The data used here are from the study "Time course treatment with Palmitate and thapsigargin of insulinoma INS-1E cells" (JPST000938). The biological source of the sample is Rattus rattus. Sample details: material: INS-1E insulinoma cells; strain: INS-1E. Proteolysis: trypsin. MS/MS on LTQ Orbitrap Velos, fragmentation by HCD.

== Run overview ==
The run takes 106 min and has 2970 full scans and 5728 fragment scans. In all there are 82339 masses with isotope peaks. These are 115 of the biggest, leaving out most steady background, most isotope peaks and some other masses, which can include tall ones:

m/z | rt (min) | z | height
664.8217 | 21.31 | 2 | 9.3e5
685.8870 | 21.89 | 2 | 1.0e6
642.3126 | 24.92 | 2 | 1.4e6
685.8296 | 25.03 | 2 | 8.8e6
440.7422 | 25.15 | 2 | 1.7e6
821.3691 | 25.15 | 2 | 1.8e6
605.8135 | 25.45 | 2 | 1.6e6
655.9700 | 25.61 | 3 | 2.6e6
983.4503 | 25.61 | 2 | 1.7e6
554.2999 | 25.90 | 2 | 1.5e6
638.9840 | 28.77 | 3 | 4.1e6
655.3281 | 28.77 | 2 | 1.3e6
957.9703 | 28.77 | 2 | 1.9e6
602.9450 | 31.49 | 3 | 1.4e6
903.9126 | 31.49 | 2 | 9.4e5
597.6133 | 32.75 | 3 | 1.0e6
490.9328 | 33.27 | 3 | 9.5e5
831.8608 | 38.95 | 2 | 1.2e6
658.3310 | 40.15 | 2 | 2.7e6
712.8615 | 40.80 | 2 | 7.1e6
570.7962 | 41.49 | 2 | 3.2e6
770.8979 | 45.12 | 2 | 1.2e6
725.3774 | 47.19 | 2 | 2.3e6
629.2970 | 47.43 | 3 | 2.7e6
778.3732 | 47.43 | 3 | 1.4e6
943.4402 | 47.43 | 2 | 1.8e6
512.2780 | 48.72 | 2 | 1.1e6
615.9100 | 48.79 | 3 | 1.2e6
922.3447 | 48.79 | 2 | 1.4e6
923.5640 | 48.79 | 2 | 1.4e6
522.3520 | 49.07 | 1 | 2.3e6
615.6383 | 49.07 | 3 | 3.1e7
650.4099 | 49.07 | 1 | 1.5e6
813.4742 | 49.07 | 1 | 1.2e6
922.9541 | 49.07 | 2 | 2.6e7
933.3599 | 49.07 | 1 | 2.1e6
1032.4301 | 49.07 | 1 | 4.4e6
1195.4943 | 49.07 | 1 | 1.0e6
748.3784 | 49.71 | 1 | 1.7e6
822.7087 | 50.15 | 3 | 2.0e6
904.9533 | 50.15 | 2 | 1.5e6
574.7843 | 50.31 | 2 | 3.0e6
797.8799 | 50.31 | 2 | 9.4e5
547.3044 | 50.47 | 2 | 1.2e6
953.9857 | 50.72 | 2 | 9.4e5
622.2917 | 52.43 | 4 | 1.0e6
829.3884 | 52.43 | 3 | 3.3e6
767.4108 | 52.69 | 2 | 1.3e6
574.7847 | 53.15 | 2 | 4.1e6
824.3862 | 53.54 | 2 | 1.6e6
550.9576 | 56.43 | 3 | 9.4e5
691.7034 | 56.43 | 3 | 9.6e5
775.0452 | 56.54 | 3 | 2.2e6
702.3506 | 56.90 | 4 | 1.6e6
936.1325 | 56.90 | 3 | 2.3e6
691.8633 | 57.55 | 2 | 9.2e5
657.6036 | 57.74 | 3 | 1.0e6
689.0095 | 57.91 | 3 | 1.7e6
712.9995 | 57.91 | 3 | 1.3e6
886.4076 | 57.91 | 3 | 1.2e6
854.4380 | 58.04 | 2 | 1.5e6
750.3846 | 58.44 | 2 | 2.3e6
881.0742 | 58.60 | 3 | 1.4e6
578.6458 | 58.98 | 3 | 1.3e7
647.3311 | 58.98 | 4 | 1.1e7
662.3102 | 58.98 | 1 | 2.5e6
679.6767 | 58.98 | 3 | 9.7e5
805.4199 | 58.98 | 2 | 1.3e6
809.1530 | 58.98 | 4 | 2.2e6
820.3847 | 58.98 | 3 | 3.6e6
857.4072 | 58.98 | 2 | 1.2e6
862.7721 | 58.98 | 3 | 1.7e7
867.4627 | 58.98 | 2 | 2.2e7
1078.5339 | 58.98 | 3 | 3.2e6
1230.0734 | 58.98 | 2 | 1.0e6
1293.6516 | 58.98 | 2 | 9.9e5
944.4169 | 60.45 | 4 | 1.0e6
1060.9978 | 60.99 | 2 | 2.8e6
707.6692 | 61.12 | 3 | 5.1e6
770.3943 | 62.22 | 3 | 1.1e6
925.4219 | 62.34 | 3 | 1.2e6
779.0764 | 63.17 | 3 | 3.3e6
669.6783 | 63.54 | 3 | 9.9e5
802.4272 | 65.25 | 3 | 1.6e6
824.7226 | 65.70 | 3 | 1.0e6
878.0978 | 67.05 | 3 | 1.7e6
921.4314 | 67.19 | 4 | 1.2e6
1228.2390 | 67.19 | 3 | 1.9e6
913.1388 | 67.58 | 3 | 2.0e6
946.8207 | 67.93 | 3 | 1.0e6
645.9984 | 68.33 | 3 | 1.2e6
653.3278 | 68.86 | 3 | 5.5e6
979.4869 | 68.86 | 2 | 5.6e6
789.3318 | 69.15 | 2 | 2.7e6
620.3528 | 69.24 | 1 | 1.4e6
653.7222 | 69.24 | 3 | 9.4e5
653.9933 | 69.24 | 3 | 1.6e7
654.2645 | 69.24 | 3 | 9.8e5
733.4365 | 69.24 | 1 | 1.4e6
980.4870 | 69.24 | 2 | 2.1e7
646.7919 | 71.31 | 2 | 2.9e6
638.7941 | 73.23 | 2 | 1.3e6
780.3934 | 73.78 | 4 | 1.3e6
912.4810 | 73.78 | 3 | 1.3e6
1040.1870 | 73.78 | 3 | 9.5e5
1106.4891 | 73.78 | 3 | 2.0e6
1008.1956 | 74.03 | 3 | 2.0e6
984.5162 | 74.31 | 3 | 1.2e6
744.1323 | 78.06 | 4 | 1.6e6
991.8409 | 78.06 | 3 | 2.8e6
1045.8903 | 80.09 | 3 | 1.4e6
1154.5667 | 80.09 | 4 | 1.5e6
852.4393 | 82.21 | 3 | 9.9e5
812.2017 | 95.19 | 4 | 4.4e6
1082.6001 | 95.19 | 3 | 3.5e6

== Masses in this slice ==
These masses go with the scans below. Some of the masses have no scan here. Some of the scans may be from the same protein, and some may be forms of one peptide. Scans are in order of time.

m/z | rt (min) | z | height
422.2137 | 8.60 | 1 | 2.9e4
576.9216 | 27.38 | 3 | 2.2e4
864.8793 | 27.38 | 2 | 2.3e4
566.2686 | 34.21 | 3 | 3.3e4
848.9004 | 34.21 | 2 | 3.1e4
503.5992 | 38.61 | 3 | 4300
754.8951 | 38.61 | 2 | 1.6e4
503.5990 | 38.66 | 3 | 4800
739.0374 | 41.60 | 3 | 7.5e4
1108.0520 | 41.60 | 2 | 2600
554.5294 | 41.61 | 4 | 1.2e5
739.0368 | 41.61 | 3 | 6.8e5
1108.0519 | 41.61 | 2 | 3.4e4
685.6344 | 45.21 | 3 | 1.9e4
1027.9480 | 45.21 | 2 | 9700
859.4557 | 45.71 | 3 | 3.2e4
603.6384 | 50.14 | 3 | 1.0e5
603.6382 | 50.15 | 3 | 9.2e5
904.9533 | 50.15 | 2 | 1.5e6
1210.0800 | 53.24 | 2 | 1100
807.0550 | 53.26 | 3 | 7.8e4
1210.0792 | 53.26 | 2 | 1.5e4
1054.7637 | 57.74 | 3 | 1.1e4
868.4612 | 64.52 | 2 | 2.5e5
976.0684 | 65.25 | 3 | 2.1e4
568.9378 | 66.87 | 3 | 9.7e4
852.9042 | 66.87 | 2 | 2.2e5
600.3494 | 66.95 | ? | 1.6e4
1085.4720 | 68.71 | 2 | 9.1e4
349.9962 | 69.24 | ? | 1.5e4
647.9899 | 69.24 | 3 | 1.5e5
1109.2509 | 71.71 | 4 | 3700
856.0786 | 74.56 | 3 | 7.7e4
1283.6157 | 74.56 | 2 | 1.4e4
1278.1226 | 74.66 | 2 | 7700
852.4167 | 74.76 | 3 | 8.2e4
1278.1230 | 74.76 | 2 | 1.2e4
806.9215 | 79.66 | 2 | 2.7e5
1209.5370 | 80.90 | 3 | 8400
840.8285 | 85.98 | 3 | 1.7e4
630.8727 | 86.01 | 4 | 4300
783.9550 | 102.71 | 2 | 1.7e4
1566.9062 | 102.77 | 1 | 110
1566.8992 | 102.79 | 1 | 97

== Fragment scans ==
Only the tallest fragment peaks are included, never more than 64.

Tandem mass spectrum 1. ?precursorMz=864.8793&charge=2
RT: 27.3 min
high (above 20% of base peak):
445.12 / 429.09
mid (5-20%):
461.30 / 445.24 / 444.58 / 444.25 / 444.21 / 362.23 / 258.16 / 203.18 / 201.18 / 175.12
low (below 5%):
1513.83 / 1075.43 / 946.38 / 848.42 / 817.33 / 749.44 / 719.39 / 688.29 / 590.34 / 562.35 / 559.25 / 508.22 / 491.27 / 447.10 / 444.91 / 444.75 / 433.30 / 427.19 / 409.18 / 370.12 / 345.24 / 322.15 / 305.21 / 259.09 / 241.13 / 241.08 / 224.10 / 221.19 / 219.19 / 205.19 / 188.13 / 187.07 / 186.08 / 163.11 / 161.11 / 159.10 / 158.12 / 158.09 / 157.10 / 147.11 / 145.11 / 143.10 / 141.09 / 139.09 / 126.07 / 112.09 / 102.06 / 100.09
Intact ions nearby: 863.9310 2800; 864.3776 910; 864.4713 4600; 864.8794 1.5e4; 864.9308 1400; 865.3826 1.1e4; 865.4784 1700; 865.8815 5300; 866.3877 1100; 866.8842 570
Ions assigned: 102.06: E immonium | 112.09: R-NH3 immonium | 158.09: y1-NH3+ | 175.12: y1+ | 258.16: y2-CH4SO+ | 305.21: intact tag | 322.15: y2+ | 362.23: b1+ | 433.30: a2+ | 461.30: b2+ | 508.22: y4+ | 559.25: y5-CH4SO+ | 562.35: a3+ | 590.34: b3+ | 688.29: y6-CH4SO+ | 719.39: b4+ | 817.33: y7-CH4SO+ | 848.42: b5+ | 946.38: y8-CH4SO+ | 1075.43: y9-CH4SO+
Peptide call: [iTRAQ8plex]-GVEEEEEDGEM[Oxidation]R [high]
Source protein: Small nuclear ribonucleoprotein F (Snrpf, A6IFZ1, Rattus norvegicus)

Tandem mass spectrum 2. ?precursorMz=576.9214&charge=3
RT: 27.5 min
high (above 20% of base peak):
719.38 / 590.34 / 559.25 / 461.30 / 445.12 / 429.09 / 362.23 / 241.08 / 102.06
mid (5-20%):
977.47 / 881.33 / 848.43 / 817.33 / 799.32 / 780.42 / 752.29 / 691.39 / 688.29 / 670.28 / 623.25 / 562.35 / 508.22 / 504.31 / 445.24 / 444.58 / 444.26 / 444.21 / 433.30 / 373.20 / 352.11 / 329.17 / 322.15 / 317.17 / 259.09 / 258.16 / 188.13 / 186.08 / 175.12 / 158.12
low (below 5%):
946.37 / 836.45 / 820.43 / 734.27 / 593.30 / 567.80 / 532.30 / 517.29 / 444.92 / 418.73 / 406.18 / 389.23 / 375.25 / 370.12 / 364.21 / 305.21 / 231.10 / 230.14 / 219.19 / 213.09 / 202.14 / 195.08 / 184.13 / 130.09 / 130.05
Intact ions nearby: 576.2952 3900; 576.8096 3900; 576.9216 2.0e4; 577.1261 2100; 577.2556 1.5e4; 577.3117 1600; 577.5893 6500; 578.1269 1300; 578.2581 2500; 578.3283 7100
Same neutral mass as scan 1, at another charge and at about the same time. Recurring here: scan 1's b1+, b2+, b3+, b4+, b5+, y1+, y2+ and y4+.
Ions assigned: 102.06: E immonium | 175.12: y1+ | 258.16: y2-CH4SO+ | 305.21: intact tag | 322.15: y2+ | 362.23: b1+ | 433.30: a2+ | 444.21: y4-CH4SO+ | 461.30: b2+ | 508.22: y4+ | 559.25: y5-CH4SO+ | 562.35: a3+ | 590.34: b3+ | 623.25: y5+ | 688.29: y6-CH4SO+ | 691.39: a4+ | 719.38: b4+ | 734.27: y6-H2O+ | 752.29: y6+ | 817.33: y7-CH4SO+ | 820.43: a5+ | 848.43: b5+ | 881.33: y7+ | 946.37: y8-CH4SO+ | 977.47: b6+
Peptide call: [iTRAQ8plex]-GVEEEEEDGEM[Oxidation]R [very high]
Source protein: Small nuclear ribonucleoprotein F (Snrpf, A6IFZ1, Rattus norvegicus)

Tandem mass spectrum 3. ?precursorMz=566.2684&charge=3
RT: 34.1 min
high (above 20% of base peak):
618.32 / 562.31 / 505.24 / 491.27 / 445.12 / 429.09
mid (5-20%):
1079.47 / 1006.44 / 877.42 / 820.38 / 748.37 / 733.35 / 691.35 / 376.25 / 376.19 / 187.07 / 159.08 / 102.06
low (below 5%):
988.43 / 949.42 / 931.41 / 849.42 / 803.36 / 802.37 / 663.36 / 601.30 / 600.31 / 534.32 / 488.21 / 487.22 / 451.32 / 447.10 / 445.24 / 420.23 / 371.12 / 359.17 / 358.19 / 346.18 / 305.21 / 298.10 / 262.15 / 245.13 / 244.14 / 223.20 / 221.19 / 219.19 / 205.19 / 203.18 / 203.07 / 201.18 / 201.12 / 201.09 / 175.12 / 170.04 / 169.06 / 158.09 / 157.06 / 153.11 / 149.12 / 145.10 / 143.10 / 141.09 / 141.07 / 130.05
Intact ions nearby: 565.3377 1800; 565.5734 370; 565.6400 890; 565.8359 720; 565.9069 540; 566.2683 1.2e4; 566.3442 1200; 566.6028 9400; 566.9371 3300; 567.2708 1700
Ions assigned: 102.06: E immonium | 158.09: y1-NH3+ | 159.08: DA-CO internal | 175.12: y1+ | 187.07: DA internal | 201.09: AE internal | 203.07: SD internal | 244.14: y2-H2O+ | 245.13: y2-NH3+ | 262.15: y2+ | 305.21: intact tag | 358.19: y3-H2O+ | 359.17: y3-NH3+ | 376.19: y3+ | 376.25: b1+ | 487.22: y4-H2O+ | 488.21: y4-NH3+ | 491.27: b2+ | 505.24: y4+ | 534.32: a3+ | 562.31: b3+ | 600.31: y5-H2O+ | 601.30: y5-NH3+ | 618.32: y5+ | 663.36: a4+ | 691.35: b4+ | 733.35: y6+ | 748.37: b5+ | 802.37: y7-H2O+ | 803.36: y7-NH3+ | 820.38: y7+ | 849.42: a6+ | 877.42: b6+ | 931.41: y8-H2O+ | 949.42: y8+ | 988.43: y9-H2O+ | 1006.44: y9+ | 1079.47: b8+
Peptide call: [iTRAQ8plex]-ADAEGESDLENSR [very high]
Source protein: Talin 1 (Tln1, A0A8I6ABG6, Rattus norvegicus)

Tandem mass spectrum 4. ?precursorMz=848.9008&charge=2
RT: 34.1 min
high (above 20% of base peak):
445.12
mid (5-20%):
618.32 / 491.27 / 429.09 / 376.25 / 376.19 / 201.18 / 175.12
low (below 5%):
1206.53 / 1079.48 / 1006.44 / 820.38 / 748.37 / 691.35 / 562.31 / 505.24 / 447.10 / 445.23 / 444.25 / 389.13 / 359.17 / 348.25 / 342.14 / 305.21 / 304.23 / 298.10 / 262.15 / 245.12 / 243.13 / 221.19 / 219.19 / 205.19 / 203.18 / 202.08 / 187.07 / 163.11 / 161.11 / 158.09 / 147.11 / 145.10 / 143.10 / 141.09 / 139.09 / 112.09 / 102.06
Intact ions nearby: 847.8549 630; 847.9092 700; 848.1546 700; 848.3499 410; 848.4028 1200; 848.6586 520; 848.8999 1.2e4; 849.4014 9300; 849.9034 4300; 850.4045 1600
The same neutral mass as scan 3, in a different charge state and at about the same time. The peaks in common include that scan's b8+, y1+, y2+, y3+, y4+, y5+, y7+ and y9+.
Ions assigned: 102.06: E immonium | 112.09: R-NH3 immonium | 158.09: y1-NH3+ | 175.12: y1+ | 245.12: y2-NH3+ | 262.15: y2+ | 305.21: intact tag | 348.25: a1+ | 359.17: y3-NH3+ | 376.19: y3+ | 376.25: b1+ | 389.13: GESD internal | 491.27: b2+ | 505.24: y4+ | 562.31: b3+ | 618.32: y5+ | 691.35: b4+ | 748.37: b5+ | 820.38: y7+ | 1006.44: y9+ | 1079.48: b8+ | 1206.53: y11+
Peptide call: [iTRAQ8plex]-ADAEGESDLENSR [very high]
Source protein: Talin 1 (Tln1, A0A8I6ABG6, Rattus norvegicus)

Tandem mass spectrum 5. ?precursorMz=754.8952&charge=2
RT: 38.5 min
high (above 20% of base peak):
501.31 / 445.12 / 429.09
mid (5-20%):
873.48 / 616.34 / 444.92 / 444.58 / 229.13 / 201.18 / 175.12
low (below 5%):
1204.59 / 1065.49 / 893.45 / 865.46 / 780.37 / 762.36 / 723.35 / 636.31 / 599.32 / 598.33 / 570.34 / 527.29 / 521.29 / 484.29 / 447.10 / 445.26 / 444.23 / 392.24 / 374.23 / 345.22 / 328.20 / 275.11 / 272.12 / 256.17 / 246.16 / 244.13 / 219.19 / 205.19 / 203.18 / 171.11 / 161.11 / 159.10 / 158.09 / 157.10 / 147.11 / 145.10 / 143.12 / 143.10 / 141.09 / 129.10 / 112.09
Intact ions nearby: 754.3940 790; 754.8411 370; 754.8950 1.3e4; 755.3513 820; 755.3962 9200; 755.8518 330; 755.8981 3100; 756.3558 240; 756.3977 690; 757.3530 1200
Ions assigned: 112.09: R-NH3 immonium | 158.09: y1-NH3+ | 175.12: y1+ | 229.13: y2-NH3+ | 246.16: y2+ | 256.17: GVV internal | 272.12: DGV internal | 328.20: y3-NH3+ | 345.22: y3+ | 392.24: b1+ | 484.29: y5-NH3+ | 501.31: y5+ | 521.29: b2+ | 598.33: y6-H2O+ | 599.32: y6-NH3+ | 616.34: y6+ | 636.31: b3+ | 723.35: b4+ | 762.36: b5-H2O+ | 780.37: b5+ | 865.46: a6+ | 873.48: y9+ | 893.45: b6+ | 1065.49: b8+
Peptide call: [iTRAQ8plex]-SEDSGLDGVVAR [very high]
Source protein: Ubiquitin carboxyl-terminal hydrolase 19 (Usp19, Q6J1Y9, Rattus norvegicus)

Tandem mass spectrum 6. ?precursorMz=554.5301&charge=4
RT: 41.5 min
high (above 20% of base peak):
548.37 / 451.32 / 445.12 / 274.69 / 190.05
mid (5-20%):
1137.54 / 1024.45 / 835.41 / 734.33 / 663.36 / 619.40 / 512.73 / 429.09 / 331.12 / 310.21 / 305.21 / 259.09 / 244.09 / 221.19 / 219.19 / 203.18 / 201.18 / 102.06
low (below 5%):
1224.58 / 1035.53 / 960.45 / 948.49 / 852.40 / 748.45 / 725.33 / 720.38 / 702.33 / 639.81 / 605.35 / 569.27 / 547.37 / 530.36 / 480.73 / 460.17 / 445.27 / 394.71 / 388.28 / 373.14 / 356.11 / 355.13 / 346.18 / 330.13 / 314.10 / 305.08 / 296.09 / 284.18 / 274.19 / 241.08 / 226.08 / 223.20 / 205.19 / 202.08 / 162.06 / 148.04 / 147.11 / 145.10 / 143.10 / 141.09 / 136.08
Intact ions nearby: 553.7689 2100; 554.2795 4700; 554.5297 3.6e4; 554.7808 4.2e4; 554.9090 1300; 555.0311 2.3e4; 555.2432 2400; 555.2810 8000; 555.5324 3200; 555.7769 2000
Ions assigned: 102.06: E immonium | 162.06: a1+ | 190.05: b1+ | 202.08: SN internal | 226.08: NE-H2O internal | 241.08: b2-CH4SO+ | 244.09: NE internal | 259.09: EE internal | 274.69: y2++ | 305.08: b2+ | 305.21: intact tag | 310.21: y3++ | 330.13: EEA internal | 331.12: SNE internal | 355.13: NEE-H2O internal | 356.11: b3-CH4SO+ | 373.14: NEE internal | 451.32: y1+ | 460.17: SNEE internal | 512.73: b6++ | 530.36: y2-H2O+ | 548.37: y2+ | 569.27: b7++ | 605.35: DK[iTRAQ8plex]G internal | 619.40: y3+ | 663.36: DDK[iTRAQ8plex] internal | 720.38: DDK[iTRAQ8plex]G internal | 725.33: b10-H2O++ | 734.33: b10++ | 748.45: y4+ | 852.40: b4+ | 960.45: b6-CH4SO+ | 1024.45: b6+ | 1137.54: b7+ | 1224.58: b8+
Peptide call: [Acetyl]-M[Oxidation]DDK[iTRAQ8plex]GDLSNEEAPK[iTRAQ8plex] [very high]
Source protein: Death-inducer obliterator 1 (Dido1, A0A8I5ZXE0, Rattus norvegicus)

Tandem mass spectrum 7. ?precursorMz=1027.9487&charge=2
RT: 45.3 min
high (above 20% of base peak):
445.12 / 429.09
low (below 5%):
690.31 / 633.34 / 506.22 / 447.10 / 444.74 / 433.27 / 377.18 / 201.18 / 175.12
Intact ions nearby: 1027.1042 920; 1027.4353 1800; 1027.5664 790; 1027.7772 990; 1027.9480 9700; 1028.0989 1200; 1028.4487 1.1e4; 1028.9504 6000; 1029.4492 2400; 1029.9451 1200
Ions assigned: 175.12: y1+ | 377.18: y3+ | 433.27: b1+ | 506.22: y4+ | 633.34: b3+ | 690.31: y6-CH4SO+
Peptide call: [iTRAQ8plex]-QAEYFQDDM[Oxidation]TESDR [high]
Source protein: DDB1- and CUL4-associated factor 11 (Dcaf11, Q5M9G8, Rattus norvegicus)

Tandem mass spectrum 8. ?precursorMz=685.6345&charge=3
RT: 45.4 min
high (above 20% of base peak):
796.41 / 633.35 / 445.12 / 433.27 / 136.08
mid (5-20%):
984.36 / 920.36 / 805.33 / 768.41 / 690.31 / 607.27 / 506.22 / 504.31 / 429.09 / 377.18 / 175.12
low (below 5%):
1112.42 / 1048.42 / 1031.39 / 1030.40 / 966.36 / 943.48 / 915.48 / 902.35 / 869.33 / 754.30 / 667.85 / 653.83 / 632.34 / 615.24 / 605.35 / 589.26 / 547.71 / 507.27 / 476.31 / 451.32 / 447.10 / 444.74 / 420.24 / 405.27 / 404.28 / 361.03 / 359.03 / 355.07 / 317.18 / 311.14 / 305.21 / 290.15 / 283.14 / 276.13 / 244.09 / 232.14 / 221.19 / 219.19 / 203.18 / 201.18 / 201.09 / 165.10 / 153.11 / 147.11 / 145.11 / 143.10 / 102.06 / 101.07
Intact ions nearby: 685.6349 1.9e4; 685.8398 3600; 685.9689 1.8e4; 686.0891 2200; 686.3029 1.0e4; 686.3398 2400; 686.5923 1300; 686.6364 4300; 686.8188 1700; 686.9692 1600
Same neutral mass as scan 7, at another charge and at about the same time. Shared peaks include that scan's b1+, b3+, y1+, y3+ and y4+.
Ions assigned: 101.07: Q immonium | 102.06: E immonium | 136.08: Y immonium | 175.12: y1+ | 201.09: AE internal | 244.09: QD internal | 276.13: FQ internal | 283.14: YF-CO internal | 290.15: y2+ | 305.21: intact tag | 311.14: YF internal | 377.18: y3+ | 405.27: a1+ | 433.27: b1+ | 476.31: a2+ | 504.31: b2+ | 506.22: y4+ | 547.71: y9-H2O++ | 589.26: y5-H2O+ | 605.35: a3+ | 607.27: y5+ | 633.35: b3+ | 690.31: y6-CH4SO+ | 754.30: y6+ | 768.41: a4+ | 796.41: b4+ | 805.33: y7-CH4SO+ | 869.33: y7+ | 915.48: a5+ | 920.36: y8-CH4SO+ | 943.48: b5+ | 984.36: y8+ | 1048.42: y9-CH4SO+ | 1112.42: y9+
Peptide call: [iTRAQ8plex]-QAEYFQDDM[Oxidation]TESDR [very high]
Source protein: DDB1- and CUL4-associated factor 11 (Dcaf11, Q5M9G8, Rattus norvegicus)

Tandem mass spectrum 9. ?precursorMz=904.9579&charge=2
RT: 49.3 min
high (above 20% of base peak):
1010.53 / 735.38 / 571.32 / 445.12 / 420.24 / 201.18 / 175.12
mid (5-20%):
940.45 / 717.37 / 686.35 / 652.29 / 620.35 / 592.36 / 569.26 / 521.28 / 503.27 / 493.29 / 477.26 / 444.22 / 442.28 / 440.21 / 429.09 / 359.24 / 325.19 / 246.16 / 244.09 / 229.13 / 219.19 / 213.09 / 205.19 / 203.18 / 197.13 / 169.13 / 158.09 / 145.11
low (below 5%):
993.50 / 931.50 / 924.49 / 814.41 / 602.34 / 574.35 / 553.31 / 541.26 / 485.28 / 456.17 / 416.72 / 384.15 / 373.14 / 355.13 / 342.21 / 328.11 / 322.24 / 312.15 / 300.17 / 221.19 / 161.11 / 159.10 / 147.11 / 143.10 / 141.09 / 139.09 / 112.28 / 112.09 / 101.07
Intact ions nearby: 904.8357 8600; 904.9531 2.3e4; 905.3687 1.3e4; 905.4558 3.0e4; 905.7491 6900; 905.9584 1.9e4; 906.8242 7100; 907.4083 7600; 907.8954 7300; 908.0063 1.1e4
Ions assigned: 101.07: Q immonium | 112.09: R-NH3 immonium | 158.09: y1-NH3+ | 175.12: y1+ | 229.13: y2-NH3+ | 246.16: y2+ | 312.15: VDP internal | 325.19: PVQ internal | 342.21: y3-NH3+ | 355.13: QDE-H2O internal | 359.24: y3+ | 373.14: QDE internal | 420.24: b1+ | 440.21: DPVQ internal | 442.28: y4-CH4SO+ | 493.29: a2+ | 503.27: b2-H2O+ | 521.28: b2+ | 569.26: PVQDE internal | 571.32: y5-CH4SO+ | 592.36: a3+ | 602.34: b3-H2O+ | 620.35: b3+ | 686.35: y6-CH4SO+ | 717.37: b4-H2O+ | 735.38: b4+ | 814.41: y7-CH4SO+ | 931.50: b6+ | 1010.53: y9-CH4SO+
Peptide call: [iTRAQ8plex]-DTVDPVQDEM[Oxidation]LAR [high]
Source protein: DNA replication licensing factor MCM2 (Mcm2, D3ZP96, Rattus norvegicus)

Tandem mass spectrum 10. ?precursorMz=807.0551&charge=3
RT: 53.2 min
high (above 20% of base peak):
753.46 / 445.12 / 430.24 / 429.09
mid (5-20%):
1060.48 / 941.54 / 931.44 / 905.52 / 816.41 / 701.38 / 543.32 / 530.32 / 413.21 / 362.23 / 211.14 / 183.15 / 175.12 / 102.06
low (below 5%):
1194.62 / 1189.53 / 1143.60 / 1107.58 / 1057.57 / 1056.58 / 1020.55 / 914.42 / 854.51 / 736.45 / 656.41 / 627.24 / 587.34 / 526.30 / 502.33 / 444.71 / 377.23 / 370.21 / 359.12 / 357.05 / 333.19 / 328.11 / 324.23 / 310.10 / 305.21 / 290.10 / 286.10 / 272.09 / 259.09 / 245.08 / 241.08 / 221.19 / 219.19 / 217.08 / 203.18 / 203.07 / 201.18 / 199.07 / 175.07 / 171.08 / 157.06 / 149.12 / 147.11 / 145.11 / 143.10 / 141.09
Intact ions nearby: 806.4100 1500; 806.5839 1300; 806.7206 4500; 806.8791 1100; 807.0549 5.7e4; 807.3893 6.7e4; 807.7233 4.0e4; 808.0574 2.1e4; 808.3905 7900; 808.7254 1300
Ions assigned: 102.06: E immonium | 157.06: SS-H2O internal | 175.07: SS internal | 175.12: y1+ | 183.15: PL-CO internal | 199.07: ES-H2O internal | 203.07: SD internal | 211.14: PL internal | 217.08: ES internal | 241.08: EE-H2O internal | 245.08: DE internal | 259.09: EE internal | 272.09: SSD-H2O internal | 290.10: SSD internal | 305.21: intact tag | 324.23: PLL internal | 333.19: y3+ | 362.23: b1+ | 377.23: y7++ | 413.21: y4-NH3+ | 430.24: y4+ | 502.33: a3+ | 526.30: y5-NH3+ | 530.32: b3+ | 543.32: y5+ | 587.34: b4+ | 656.41: y6+ | 701.38: b5+ | 736.45: y7-NH3+ | 753.46: y7+ | 816.41: b6+ | 854.51: y8+ | 914.42: b7-NH3+ | 931.44: b7+ | 941.54: y9+ | 1056.58: y10+ | 1057.57: y10+ M+1 | 1060.48: b8+ | 1143.60: y11+ | 1189.53: b9+
Peptide call: [iTRAQ8plex]-GPAGNDDEESSDSTPLLPSAR [very high]
Source protein: Sialin (Slc17a5, Q5Q0U0, Rattus norvegicus)

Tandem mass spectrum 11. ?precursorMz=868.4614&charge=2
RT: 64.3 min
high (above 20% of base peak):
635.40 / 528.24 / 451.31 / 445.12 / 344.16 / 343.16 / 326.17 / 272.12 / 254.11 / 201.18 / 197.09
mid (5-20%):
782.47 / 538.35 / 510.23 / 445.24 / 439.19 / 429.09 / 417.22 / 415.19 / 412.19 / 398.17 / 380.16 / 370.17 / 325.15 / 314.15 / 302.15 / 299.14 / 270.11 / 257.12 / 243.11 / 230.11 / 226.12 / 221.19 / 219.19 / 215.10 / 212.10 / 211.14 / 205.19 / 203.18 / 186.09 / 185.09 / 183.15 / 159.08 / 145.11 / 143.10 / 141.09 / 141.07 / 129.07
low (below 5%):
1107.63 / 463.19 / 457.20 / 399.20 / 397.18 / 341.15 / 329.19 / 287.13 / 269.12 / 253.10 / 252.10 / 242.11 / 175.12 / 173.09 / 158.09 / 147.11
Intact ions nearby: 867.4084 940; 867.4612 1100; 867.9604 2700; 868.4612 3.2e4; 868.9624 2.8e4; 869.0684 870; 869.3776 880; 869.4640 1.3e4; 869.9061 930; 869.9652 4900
Ions assigned: 129.07: GA internal | 141.07: TG-H2O internal | 158.09: AN-CO internal | 159.08: TG internal | 173.09: AT internal | 183.15: PL-CO internal | 185.09: PS internal | 186.09: AN internal | 197.09: b2-H2O+ | 211.14: PL internal | 212.10: TGA-H2O internal | 215.10: b2+ | 230.11: TGA internal | 243.11: GAN internal | 254.11: b3-H2O+ | 257.12: ANA internal | 269.12: NAT-H2O internal | 272.12: b3+ | 287.13: NAT internal | 314.15: GANA internal | 325.15: b4-H2O+ | 326.17: PLD internal | 343.16: b4+ | 344.16: TGAN internal | 439.19: b5-H2O+ | 451.31: y1+ | 457.20: b5+ | 510.23: b6-H2O+ | 528.24: b6+ | 538.35: y2+ | 635.40: y3+ | 782.47: y4+ | 1107.63: y7+
Peptide call: [Acetyl]-ATGANATPLDFPSK[iTRAQ8plex] [very high]
Source protein: Splicing factor 1 (Sf1, A0A8I6G7I2, Rattus norvegicus)

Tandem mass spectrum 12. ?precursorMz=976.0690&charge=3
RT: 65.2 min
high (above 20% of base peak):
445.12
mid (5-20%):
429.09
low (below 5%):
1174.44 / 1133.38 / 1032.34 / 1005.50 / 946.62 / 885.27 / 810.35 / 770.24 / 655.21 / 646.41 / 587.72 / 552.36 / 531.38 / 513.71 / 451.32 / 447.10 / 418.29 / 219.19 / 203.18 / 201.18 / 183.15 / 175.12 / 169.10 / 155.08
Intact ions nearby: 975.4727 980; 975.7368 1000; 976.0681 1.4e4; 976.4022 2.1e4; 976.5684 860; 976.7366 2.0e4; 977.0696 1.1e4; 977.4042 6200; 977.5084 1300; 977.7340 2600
Ions assigned: 175.12: y1+ | 655.21: y4+ | 770.24: y5+ | 810.35: b5+ | 885.27: y6+ | 1032.34: y7+ | 1133.38: y8+ | 1174.44: b8+
Peptide call: [iTRAQ8plex]-GEDGM[Oxidation]C[Carbamidomethyl]M[Oxidation]GPLAGPALTFDDC[Carbamidomethyl]C[Carbamidomethyl]C[Carbamidomethyl]R [high]
Source protein: Latent transforming growth factor beta binding protein 3 (Ltbp3, A0A8I6AVC5, Rattus norvegicus)

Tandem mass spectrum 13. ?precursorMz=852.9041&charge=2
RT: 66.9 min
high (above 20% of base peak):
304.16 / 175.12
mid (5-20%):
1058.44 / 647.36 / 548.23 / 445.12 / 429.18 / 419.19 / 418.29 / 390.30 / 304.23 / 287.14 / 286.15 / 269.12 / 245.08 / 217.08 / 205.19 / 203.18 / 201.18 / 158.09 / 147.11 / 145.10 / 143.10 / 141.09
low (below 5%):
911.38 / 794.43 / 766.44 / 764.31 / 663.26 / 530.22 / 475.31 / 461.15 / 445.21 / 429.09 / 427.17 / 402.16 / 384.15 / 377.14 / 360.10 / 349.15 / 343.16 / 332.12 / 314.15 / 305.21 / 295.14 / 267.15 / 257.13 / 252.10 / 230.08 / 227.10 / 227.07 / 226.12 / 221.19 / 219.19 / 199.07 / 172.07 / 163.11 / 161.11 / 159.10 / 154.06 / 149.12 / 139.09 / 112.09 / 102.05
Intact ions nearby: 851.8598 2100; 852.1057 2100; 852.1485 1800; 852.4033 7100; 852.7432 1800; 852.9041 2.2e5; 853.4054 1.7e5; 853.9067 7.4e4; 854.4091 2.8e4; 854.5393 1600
Ions assigned: 102.05: E immonium | 112.09: R-NH3 immonium | 158.09: y1-NH3+ | 175.12: y1+ | 199.07: TD-H2O internal | 217.08: TD internal | 227.07: DE-H2O internal | 230.08: GGD internal | 245.08: DE internal | 267.15: FF-CO internal | 286.15: y2-H2O+ | 287.14: y2-NH3+ | 295.14: FF internal | 304.16: y2+ | 305.21: intact tag | 360.10: DED internal | 377.14: GGDF internal | 390.30: a1+ | 402.16: y3-NH3+ | 418.29: b1+ | 419.19: y3+ | 461.15: TDED internal | 475.31: b2+ | 530.22: y4-H2O+ | 548.23: y4+ | 647.36: b4+ | 663.26: y5+ | 764.31: y6+ | 766.44: a5+ | 794.43: b5+ | 911.38: y7+ | 1058.44: y8+
Peptide call: [iTRAQ8plex]-LGGDFFTDEDER [very high]
Source protein: cGMP-dependent 3',5'-cyclic phosphodiesterase (Pde2a, Q01062, Rattus norvegicus)

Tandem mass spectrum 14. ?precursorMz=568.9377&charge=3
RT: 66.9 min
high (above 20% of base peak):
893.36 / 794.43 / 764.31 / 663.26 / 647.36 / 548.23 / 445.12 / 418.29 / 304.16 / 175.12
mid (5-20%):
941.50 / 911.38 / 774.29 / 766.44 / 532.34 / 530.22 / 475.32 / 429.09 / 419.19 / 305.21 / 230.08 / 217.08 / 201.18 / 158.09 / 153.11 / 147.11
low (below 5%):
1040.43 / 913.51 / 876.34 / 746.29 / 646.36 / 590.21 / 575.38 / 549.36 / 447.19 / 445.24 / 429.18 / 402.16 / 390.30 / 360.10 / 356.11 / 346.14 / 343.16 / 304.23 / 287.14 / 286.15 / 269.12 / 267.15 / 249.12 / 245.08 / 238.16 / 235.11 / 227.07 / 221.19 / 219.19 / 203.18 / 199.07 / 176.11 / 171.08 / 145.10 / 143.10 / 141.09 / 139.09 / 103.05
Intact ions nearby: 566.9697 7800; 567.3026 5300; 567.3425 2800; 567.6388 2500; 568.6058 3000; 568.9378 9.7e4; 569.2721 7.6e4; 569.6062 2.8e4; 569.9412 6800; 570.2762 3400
The same neutral mass as scan 13, in a different charge state and at about the same time. The peaks in common include that scan's b5+, y1+, y2+, y3+, y4+, y5+, y6+ and y7+.
Ions assigned: 158.09: y1-NH3+ | 175.12: y1+ | 199.07: TD-H2O internal | 217.08: TD internal | 227.07: DE-H2O internal | 230.08: GGD internal | 245.08: DE internal | 249.12: FT internal | 286.15: y2-H2O+ | 287.14: y2-NH3+ | 304.16: y2+ | 305.21: intact tag | 360.10: DED internal | 390.30: a1+ | 402.16: y3-NH3+ | 418.29: b1+ | 419.19: y3+ | 447.19: y7-H2O++ | 475.32: b2+ | 530.22: y4-H2O+ | 532.34: b3+ | 548.23: y4+ | 647.36: b4+ | 663.26: y5+ | 746.29: y6-H2O+ | 764.31: y6+ | 766.44: a5+ | 794.43: b5+ | 893.36: y7-H2O+ | 911.38: y7+ | 913.51: a6+ | 941.50: b6+ | 1040.43: y8-H2O+
Peptide call: [iTRAQ8plex]-LGGDFFTDEDER [very high]
Source protein: cGMP-dependent 3',5'-cyclic phosphodiesterase (Pde2a, Q01062, Rattus norvegicus)

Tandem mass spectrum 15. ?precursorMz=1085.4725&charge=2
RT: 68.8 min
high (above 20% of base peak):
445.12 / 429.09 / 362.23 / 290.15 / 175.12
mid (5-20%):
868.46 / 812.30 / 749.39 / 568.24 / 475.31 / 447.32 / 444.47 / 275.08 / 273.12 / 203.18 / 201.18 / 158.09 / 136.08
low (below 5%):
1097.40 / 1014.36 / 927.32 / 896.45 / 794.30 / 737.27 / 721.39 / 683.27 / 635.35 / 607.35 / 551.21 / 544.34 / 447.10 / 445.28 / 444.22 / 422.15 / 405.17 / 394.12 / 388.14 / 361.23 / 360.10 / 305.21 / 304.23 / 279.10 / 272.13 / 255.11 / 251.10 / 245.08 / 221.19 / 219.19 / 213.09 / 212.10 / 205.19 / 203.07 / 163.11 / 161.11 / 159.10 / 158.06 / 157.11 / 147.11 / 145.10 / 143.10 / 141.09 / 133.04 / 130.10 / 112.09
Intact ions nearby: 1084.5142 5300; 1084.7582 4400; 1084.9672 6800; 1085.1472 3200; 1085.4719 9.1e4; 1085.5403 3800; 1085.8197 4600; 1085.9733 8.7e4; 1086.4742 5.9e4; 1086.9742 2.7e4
Ions assigned: 112.09: R-NH3 immonium | 133.04: C(cam) immonium | 136.08: Y immonium | 157.11: y1-H2O+ | 158.09: y1-NH3+ | 175.12: y1+ | 203.07: SD internal | 245.08: DE internal | 251.10: DY-CO internal | 272.13: y2-H2O+ | 273.12: y2-NH3+ | 275.08: C[Carbamidomethyl]N internal | 279.10: DY internal | 290.15: y2+ | 305.21: intact tag | 360.10: DED internal | 362.23: b1+ | 388.14: y3-NH3+ | 394.12: DYD internal | 405.17: y3+ | 422.15: C[Carbamidomethyl]NF internal | 447.32: a2+ | 475.31: b2+ | 551.21: y4-NH3+ | 568.24: y4+ | 607.35: a3+ | 635.35: b3+ | 683.27: y5+ | 721.39: a4+ | 749.39: b4+ | 794.30: y6-H2O+ | 812.30: y6+ | 868.46: a5+ | 896.45: b5+ | 927.32: y7+ | 1014.36: y8+ | 1097.40: y9-CH4SO+
Peptide call: [iTRAQ8plex]-GLC[Carbamidomethyl]NFLM[Oxidation]SDEDYDDR [very high]
Source protein: General transcription factor IIIC subunit 4 (Gtf3c4, A0A8I6AGY8, Rattus norvegicus)

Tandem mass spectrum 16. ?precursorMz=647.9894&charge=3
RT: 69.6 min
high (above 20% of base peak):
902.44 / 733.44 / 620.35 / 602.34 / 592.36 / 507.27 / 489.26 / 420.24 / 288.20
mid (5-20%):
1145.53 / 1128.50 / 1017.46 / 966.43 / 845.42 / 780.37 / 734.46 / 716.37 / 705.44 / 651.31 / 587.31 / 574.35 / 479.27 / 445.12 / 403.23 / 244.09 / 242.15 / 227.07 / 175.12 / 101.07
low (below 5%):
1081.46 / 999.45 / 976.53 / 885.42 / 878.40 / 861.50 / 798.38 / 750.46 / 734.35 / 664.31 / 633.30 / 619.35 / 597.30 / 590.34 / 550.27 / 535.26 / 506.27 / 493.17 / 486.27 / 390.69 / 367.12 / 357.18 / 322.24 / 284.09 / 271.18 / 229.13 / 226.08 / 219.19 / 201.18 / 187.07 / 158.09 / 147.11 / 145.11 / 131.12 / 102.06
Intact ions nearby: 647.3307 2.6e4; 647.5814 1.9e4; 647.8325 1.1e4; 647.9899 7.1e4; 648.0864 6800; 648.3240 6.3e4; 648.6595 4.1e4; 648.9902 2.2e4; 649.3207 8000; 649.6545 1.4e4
Ions assigned: 101.07: Q immonium | 158.09: y1-NH3+ | 175.12: y1+ | 242.15: LQ internal | 244.09: QD internal | 271.18: y2-NH3+ | 284.09: DGE[Dehydrated] internal | 288.20: y2+ | 357.18: LQD internal | 390.69: y6-H2O++ | 403.23: y3+ | 420.24: b1+ | 479.27: a2+ | 486.27: y4-CH4SO+ | 489.26: b2-H2O+ | 507.27: b2+ | 550.27: y4+ | 587.31: y5-CH4SO+ | 592.36: a3+ | 602.34: b3-H2O+ | 620.35: b3+ | 633.30: y5-H2O+ | 651.31: y5+ | 705.44: a4+ | 733.44: b4+ | 780.37: y6-H2O+ | 798.38: y6+ | 845.42: y7-CH4SO+ | 861.50: b5+ | 902.44: y8-CH4SO+ | 966.43: y8+ | 976.53: b6+ | 1017.46: y9-CH4SO+ | 1081.46: y9+ | 1145.53: y10-CH4SO+
Peptide call: [iTRAQ8plex]-DSLLQDGE[Dehydrated]FTM[Oxidation]DLR [moderate] or [iTRAQ8plex]-DSLLQDGEFT[Dehydrated]M[Oxidation]DLR [very low]
The doubt is over which residue is modified.
Source protein: Profilin-1 (Pfn1, P62963, Rattus norvegicus)

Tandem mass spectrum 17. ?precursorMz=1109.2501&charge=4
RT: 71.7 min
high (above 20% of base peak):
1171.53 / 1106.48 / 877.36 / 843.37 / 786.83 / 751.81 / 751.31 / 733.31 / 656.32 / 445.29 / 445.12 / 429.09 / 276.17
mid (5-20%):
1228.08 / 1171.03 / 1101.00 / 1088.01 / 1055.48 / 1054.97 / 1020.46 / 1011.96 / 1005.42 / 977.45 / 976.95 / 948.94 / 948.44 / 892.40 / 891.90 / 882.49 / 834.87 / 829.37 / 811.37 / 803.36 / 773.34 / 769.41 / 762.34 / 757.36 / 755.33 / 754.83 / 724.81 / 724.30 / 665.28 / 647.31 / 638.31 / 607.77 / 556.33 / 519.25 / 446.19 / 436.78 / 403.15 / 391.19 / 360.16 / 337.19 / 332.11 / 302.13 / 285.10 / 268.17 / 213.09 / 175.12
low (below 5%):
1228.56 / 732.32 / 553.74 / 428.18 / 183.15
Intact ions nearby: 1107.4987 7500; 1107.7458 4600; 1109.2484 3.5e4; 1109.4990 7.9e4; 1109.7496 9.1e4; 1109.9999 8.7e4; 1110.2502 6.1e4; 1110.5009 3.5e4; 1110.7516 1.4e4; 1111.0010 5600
Ions assigned: 175.12: y1+ | 213.09: DP internal | 268.17: PLG internal | 276.17: y2+ | 285.10: b2+ | 302.13: SVD internal | 332.11: TDD internal | 360.16: PDF internal | 391.19: y3+ | 403.15: ATDD internal | 519.25: y4+ | 553.74: y9++ | 607.77: b10++ | 647.31: y5+ | 665.28: b11++ | 724.30: y12-H2O++ | 724.81: y12-H2O++ M+1 | 732.32: b5+ | 733.31: y12++ | 751.31: b13++ | 751.81: b13++ M+1 | 762.34: y6+ | 786.83: b14++ | 803.36: b6+ | 843.37: b15++ | 877.36: y7+ | 891.90: b16++ | 892.40: b16++ M+1 | 948.44: b17++ | 948.94: b17++ M+1 | 976.95: b18++ | 977.45: b18++ M+1 | 1005.42: y8+ | 1011.96: b19-NH3++ | 1020.46: b19++ | 1054.97: b20-H2O++ | 1055.48: b20-NH3++ | 1106.48: y9+ | 1171.03: b22++ | 1171.53: b22++ M+1
Peptide call: M[Oxidation]HQYRAPGEQDGDALPLGSSVDILATDDPDFTQDDQQDTR [moderate] or MH[Oxidation]QYRAPGEQDGDALPLGSSVDILATDDPDFTQDDQQDTR [very low]
The doubt is over which residue is modified.
Source protein: DNA replication licensing factor MCM3 (Mcm3, D3ZFP4, Rattus norvegicus)

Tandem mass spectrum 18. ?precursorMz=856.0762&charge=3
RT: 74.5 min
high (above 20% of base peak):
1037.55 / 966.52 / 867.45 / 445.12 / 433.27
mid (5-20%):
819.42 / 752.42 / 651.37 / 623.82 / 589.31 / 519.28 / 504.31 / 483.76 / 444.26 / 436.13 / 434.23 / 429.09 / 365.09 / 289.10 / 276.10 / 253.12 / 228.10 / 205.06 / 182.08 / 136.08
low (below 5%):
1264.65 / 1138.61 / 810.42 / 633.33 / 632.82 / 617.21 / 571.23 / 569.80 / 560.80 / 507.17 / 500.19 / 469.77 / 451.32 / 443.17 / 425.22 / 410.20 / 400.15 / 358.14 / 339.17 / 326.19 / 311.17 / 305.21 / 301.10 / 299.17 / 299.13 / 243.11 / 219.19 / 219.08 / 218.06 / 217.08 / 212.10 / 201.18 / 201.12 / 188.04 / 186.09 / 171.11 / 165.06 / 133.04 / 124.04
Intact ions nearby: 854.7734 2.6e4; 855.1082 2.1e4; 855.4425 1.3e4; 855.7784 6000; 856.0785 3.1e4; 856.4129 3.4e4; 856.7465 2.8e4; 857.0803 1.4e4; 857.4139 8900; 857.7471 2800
Ions assigned: 133.04: C(cam) immonium | 136.08: Y immonium | 182.08: y1+ | 243.11: GQG internal | 253.12: y2+ | 276.10: GM[Oxidation]A internal | 289.10: AC[Carbamidomethyl]G internal | 299.17: LGQ internal | 305.21: intact tag | 365.09: C[Carbamidomethyl]GM[Oxidation] internal | 400.15: y3+ | 433.27: b1+ | 436.13: AC[Carbamidomethyl]GM[Oxidation] internal | 504.31: b2+ | 617.21: y5+ | 651.37: b3+ | 752.42: b4+ | 867.45: b5+ | 966.52: b6+ | 1037.55: b7+ | 1138.61: b8+ | 1264.65: b10-H2O+
Peptide call: [iTRAQ8plex]-QAFTDVATGSLGQGLGAAC[Carbamidomethyl]GM[Oxidation]AY [very high]
Source protein: Transketolase (Tkt, P50137, Rattus norvegicus)

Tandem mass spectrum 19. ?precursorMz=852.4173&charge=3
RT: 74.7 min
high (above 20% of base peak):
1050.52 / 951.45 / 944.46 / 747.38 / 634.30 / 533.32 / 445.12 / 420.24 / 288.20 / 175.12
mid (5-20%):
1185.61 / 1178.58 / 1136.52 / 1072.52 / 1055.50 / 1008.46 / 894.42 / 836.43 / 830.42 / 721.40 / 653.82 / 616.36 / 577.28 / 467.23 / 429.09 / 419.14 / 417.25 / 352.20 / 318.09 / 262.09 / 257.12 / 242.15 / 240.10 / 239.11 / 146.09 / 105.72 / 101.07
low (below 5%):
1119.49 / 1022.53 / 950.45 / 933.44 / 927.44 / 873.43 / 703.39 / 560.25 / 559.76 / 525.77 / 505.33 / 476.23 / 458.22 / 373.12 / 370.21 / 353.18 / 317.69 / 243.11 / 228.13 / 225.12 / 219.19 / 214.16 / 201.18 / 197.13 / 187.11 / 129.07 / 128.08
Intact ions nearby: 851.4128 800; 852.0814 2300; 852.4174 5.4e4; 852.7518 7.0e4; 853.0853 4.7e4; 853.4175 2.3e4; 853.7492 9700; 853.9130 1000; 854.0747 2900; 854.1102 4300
Ions assigned: 101.07: Q immonium | 175.12: y1+ | 214.16: QL-CO internal | 228.13: VQ internal | 242.15: QL internal | 243.11: QN internal | 257.12: QQ internal | 262.09: NM[Oxidation] internal | 288.20: y2+ | 318.09: SDD internal | 370.21: QQL internal | 417.25: y3+ | 419.14: TSDD internal | 420.24: b1+ | 505.33: a2+ | 533.32: b2+ | 559.76: y9-H2O++ | 560.25: y4-NH3+ | 577.28: y4+ | 616.36: b3-H2O+ | 634.30: y5+ | 703.39: b4-H2O+ | 721.40: b4+ | 747.38: y6+ | 830.42: y7-CH4SO+ | 836.43: b5+ | 894.42: y7+ | 933.44: b6-H2O+ | 944.46: y8-CH4SO+ | 951.45: b6+ | 1008.46: y8+ | 1022.53: a7+ | 1050.52: b7+ | 1072.52: y9-CH4SO+ | 1119.49: y9-NH3+ | 1136.52: y9+ | 1178.58: b8+ | 1185.61: y10-CH4SO+
Peptide call: [iTRAQ8plex]-DLTSDDVQQLQNM[Oxidation]LGC[Carbamidomethyl]ELR [very high]
Source protein: cGMP-dependent 3',5'-cyclic phosphodiesterase (Pde2a, Q01062, Rattus norvegicus)

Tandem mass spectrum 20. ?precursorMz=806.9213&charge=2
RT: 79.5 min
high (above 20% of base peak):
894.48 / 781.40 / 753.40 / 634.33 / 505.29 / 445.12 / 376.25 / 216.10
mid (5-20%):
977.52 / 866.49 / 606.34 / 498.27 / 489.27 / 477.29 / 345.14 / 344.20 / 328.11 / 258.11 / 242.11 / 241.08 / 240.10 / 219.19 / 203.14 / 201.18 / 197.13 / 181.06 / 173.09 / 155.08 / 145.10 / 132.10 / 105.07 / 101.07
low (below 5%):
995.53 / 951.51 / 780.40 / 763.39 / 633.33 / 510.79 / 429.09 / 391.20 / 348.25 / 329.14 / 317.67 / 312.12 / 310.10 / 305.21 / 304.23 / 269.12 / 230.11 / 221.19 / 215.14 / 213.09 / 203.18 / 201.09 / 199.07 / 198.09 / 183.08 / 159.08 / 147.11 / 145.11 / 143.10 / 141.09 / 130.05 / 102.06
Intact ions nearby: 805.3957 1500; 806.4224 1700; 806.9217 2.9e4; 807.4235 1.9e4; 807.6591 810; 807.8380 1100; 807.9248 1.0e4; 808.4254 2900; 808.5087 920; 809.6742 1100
Ions assigned: 101.07: Q immonium | 102.06: E immonium | 132.10: y1+ | 145.10: TA-CO internal | 155.08: TA-H2O internal | 159.08: AS internal | 173.09: TA internal | 183.08: EA-H2O internal | 197.13: LT-H2O internal | 198.09: SQ-H2O internal | 201.09: EA internal | 203.14: y2+ | 215.14: LT internal | 216.10: SQ internal | 230.11: QE-CO internal | 240.10: QE-H2O internal | 258.11: QE internal | 305.21: intact tag | 329.14: QEA internal | 345.14: SQE internal | 348.25: a1+ | 376.25: b1+ | 477.29: a2+ | 505.29: b2+ | 606.34: a3+ | 634.33: b3+ | 753.40: a4+ | 763.39: b4-H2O+ | 781.40: b4+ | 866.49: a5+ | 894.48: b5+ | 977.52: b6-H2O+ | 995.53: b6+
Peptide call: [iTRAQ8plex]-AEEFLTASQEAL [very high]
Source protein: Serine/threonine-protein phosphatase 2A 56 kDa regulatory subunit (Ppp2r5d, A0A8I6A6K6, Rattus norvegicus)

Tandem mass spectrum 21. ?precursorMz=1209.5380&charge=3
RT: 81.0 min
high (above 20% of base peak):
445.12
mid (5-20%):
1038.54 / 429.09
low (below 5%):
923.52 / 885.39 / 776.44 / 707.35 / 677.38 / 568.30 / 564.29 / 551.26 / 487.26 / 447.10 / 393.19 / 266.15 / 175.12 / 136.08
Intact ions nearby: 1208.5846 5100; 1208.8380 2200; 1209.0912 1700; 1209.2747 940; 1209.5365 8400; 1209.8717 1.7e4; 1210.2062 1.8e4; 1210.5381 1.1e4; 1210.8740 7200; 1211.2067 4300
Ions assigned: 136.08: Y immonium | 175.12: y1+ | 393.19: y3+ | 487.26: y5-CH4SO+ | 551.26: y5+ | 564.29: b3+ | 677.38: b4+ | 707.35: y7-CH4SO+ | 776.44: b5+ | 885.39: y8+ | 923.52: b6+ | 1038.54: b7+
Peptide call: [iTRAQ8plex]-SGDLVFDPVSAFDSGEYYC[Carbamidomethyl]EAQNGYGTAM[Oxidation]R [high]
Source protein: Junctional adhesion molecule A (F11r, Q9JHY1, Rattus norvegicus)

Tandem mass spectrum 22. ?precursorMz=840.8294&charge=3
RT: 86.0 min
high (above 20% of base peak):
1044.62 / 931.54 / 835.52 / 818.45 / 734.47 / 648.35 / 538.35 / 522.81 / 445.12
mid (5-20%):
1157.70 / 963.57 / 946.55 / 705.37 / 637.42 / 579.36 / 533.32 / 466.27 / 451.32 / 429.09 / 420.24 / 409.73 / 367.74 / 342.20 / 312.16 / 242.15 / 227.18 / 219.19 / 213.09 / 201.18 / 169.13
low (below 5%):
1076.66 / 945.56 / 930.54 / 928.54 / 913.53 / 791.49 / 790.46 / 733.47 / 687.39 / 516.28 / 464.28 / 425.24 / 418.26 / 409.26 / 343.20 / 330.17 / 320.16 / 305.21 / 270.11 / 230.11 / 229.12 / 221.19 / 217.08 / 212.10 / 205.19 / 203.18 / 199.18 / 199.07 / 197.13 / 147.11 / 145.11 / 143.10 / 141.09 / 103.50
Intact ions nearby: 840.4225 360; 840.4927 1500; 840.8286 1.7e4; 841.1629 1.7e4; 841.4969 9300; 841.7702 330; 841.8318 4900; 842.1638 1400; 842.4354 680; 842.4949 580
Ions assigned: 169.13: PV-CO internal | 197.13: PV internal | 199.07: DT-H2O internal | 199.18: IL-CO internal | 212.10: QT-H2O internal | 217.08: DT internal | 227.18: IL internal | 229.12: LN[Deamidated] internal | 230.11: QT internal | 242.15: LQ internal | 305.21: intact tag | 312.16: LDT-H2O internal | 330.17: LDT internal | 342.20: LLD internal | 343.20: LQT internal | 367.74: y4++ | 409.26: y5-H2O++ | 418.26: y5++ | 420.24: b1+ | 451.32: y1+ | 533.32: b2+ | 538.35: y2+ | 637.42: y3+ | 648.35: b3+ | 705.37: b4+ | 734.47: y4+ | 790.46: a5+ | 818.45: b5+ | 835.52: y5+ | 913.53: b6-H2O+ | 931.54: b6+ | 945.56: y6-H2O+ | 946.55: y6-NH3+ | 963.57: y6+ | 1044.62: b7+ | 1076.66: y7+ | 1157.70: b8+
Peptide call: [iTRAQ8plex]-DLN[Deamidated]GILLLDTALQTPVSK[iTRAQ8plex] [very high]
Source protein: Dual E2 ubiquitin-conjugating enzyme/E3 ubiquitin-protein ligase BIRC6 (Birc6, A0A0G2JZ53, Rattus norvegicus)

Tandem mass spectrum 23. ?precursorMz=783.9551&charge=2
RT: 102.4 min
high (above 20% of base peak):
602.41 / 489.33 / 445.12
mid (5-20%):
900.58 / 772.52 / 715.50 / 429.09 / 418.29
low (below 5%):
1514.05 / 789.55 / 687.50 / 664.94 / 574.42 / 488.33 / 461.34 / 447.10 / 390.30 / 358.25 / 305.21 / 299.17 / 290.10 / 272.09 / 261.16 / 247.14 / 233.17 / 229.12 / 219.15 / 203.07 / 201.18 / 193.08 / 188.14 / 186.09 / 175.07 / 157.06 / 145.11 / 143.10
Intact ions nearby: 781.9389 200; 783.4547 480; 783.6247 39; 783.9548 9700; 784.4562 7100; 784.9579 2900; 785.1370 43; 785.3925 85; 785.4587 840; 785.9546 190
Ions assigned: 175.07: y2-H2O+ | 193.08: y2+ | 290.10: y3-H2O+ | 299.17: LGQ internal | 305.21: intact tag | 390.30: a1+ | 418.29: b1+ | 461.34: a2+ | 489.33: b2+ | 574.42: a3+ | 602.41: b3+ | 687.50: a4+ | 715.50: b4+ | 772.52: b5+ | 900.58: b6+
Peptide call: [iTRAQ8plex]-LALLGQVFLDSS [very high]
Source protein: alpha-1,2-Mannosidase (Edem2, A6KI53, Rattus norvegicus)

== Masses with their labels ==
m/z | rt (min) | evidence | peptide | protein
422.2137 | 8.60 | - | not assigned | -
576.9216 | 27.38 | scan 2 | [iTRAQ8plex]-GVEEEEEDGEM[Oxidation]R | Snrpf
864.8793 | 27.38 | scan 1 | [iTRAQ8plex]-GVEEEEEDGEM[Oxidation]R | Snrpf
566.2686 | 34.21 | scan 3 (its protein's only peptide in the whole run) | [iTRAQ8plex]-ADAEGESDLENSR | Tln1 (rests on one peptide)
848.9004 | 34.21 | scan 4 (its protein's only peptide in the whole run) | [iTRAQ8plex]-ADAEGESDLENSR | Tln1 (rests on one peptide)
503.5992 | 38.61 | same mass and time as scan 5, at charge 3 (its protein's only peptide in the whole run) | [iTRAQ8plex]-SEDSGLDGVVAR | Usp19 (rests on one peptide)
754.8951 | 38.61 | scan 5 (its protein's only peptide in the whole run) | [iTRAQ8plex]-SEDSGLDGVVAR | Usp19 (rests on one peptide)
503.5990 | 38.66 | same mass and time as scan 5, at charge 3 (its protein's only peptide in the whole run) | [iTRAQ8plex]-SEDSGLDGVVAR | Usp19 (rests on one peptide)
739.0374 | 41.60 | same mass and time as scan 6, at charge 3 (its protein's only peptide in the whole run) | [Acetyl]-M[Oxidation]DDK[iTRAQ8plex]GDLSNEEAPK[iTRAQ8plex] | Dido1 (rests on one peptide)
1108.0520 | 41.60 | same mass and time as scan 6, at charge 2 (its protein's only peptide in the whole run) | [Acetyl]-M[Oxidation]DDK[iTRAQ8plex]GDLSNEEAPK[iTRAQ8plex] | Dido1 (rests on one peptide)
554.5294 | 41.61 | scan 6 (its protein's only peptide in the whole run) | [Acetyl]-M[Oxidation]DDK[iTRAQ8plex]GDLSNEEAPK[iTRAQ8plex] | Dido1 (rests on one peptide)
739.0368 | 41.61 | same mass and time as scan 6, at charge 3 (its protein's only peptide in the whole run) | [Acetyl]-M[Oxidation]DDK[iTRAQ8plex]GDLSNEEAPK[iTRAQ8plex] | Dido1 (rests on one peptide)
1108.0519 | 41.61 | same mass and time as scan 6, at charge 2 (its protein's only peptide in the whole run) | [Acetyl]-M[Oxidation]DDK[iTRAQ8plex]GDLSNEEAPK[iTRAQ8plex] | Dido1 (rests on one peptide)
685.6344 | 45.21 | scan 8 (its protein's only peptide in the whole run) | [iTRAQ8plex]-QAEYFQDDM[Oxidation]TESDR | Dcaf11 (rests on one peptide)
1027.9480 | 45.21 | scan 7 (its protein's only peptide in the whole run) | [iTRAQ8plex]-QAEYFQDDM[Oxidation]TESDR | Dcaf11 (rests on one peptide)
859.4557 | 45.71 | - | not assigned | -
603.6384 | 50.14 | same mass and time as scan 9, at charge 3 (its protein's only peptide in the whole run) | [iTRAQ8plex]-DTVDPVQDEM[Oxidation]LAR | Mcm2 (rests on one peptide)
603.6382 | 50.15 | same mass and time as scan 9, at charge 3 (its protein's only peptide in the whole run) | [iTRAQ8plex]-DTVDPVQDEM[Oxidation]LAR | Mcm2 (rests on one peptide)
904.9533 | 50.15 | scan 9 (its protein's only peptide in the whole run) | [iTRAQ8plex]-DTVDPVQDEM[Oxidation]LAR | Mcm2 (rests on one peptide)
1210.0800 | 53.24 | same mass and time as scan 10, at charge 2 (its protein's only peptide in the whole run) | [iTRAQ8plex]-GPAGNDDEESSDSTPLLPSAR | Slc17a5 (rests on one peptide)
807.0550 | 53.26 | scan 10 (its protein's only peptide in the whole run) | [iTRAQ8plex]-GPAGNDDEESSDSTPLLPSAR | Slc17a5 (rests on one peptide)
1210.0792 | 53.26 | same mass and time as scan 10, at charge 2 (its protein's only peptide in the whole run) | [iTRAQ8plex]-GPAGNDDEESSDSTPLLPSAR | Slc17a5 (rests on one peptide)
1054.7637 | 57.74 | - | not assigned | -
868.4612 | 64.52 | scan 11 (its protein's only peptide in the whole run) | [Acetyl]-ATGANATPLDFPSK[iTRAQ8plex] | Sf1 (rests on one peptide)
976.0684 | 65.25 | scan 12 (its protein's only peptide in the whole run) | [iTRAQ8plex]-GEDGM[Oxidation]C[Carbamidomethyl]M[Oxidation]GPLAGPALTFDDC[Carbamidomethyl]C[Carbamidomethyl]C[Carbamidomethyl]R | Ltbp3 (rests on one peptide)
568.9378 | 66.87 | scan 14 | [iTRAQ8plex]-LGGDFFTDEDER | Pde2a
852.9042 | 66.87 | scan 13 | [iTRAQ8plex]-LGGDFFTDEDER | Pde2a
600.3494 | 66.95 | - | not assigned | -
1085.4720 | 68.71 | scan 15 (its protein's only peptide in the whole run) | [iTRAQ8plex]-GLC[Carbamidomethyl]NFLM[Oxidation]SDEDYDDR | Gtf3c4 (rests on one peptide)
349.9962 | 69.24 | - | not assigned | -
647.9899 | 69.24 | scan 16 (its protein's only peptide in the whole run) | [iTRAQ8plex]-DSLLQDGE[Dehydrated]FTM[Oxidation]DLR (site uncertain) | Pfn1 (rests on one peptide)
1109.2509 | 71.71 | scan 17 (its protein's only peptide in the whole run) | M[Oxidation]HQYRAPGEQDGDALPLGSSVDILATDDPDFTQDDQQDTR (site uncertain) | Mcm3 (rests on one peptide)
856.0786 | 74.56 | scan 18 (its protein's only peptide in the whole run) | [iTRAQ8plex]-QAFTDVATGSLGQGLGAAC[Carbamidomethyl]GM[Oxidation]AY | Tkt (rests on one peptide)
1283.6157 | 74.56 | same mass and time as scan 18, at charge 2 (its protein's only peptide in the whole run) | [iTRAQ8plex]-QAFTDVATGSLGQGLGAAC[Carbamidomethyl]GM[Oxidation]AY | Tkt (rests on one peptide)
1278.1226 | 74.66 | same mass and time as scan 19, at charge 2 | [iTRAQ8plex]-DLTSDDVQQLQNM[Oxidation]LGC[Carbamidomethyl]ELR | Pde2a
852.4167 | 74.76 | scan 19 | [iTRAQ8plex]-DLTSDDVQQLQNM[Oxidation]LGC[Carbamidomethyl]ELR | Pde2a
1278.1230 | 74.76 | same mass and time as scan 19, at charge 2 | [iTRAQ8plex]-DLTSDDVQQLQNM[Oxidation]LGC[Carbamidomethyl]ELR | Pde2a
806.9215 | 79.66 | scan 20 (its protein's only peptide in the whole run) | [iTRAQ8plex]-AEEFLTASQEAL | Ppp2r5d (rests on one peptide)
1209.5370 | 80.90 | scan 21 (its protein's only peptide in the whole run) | [iTRAQ8plex]-SGDLVFDPVSAFDSGEYYC[Carbamidomethyl]EAQNGYGTAM[Oxidation]R | F11r (rests on one peptide)
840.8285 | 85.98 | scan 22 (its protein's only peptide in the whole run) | [iTRAQ8plex]-DLN[Deamidated]GILLLDTALQTPVSK[iTRAQ8plex] | Birc6 (rests on one peptide)
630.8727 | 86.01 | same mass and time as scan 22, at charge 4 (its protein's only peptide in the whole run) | [iTRAQ8plex]-DLN[Deamidated]GILLLDTALQTPVSK[iTRAQ8plex] | Birc6 (rests on one peptide)
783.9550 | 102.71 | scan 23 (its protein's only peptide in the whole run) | [iTRAQ8plex]-LALLGQVFLDSS | Edem2 (rests on one peptide)
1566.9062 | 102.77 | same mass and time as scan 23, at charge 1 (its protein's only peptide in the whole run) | [iTRAQ8plex]-LALLGQVFLDSS | Edem2 (rests on one peptide)
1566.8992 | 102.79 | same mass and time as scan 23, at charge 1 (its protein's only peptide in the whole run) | [iTRAQ8plex]-LALLGQVFLDSS | Edem2 (rests on one peptide)

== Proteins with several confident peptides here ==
- Scans 13, 14 and 19: 2 peptides of cGMP-dependent 3',5'-cyclic phosphodiesterase (Pde2a, Q01062, Rattus norvegicus). These scans cover residues 298-316 and 341-352 of its 928 residues.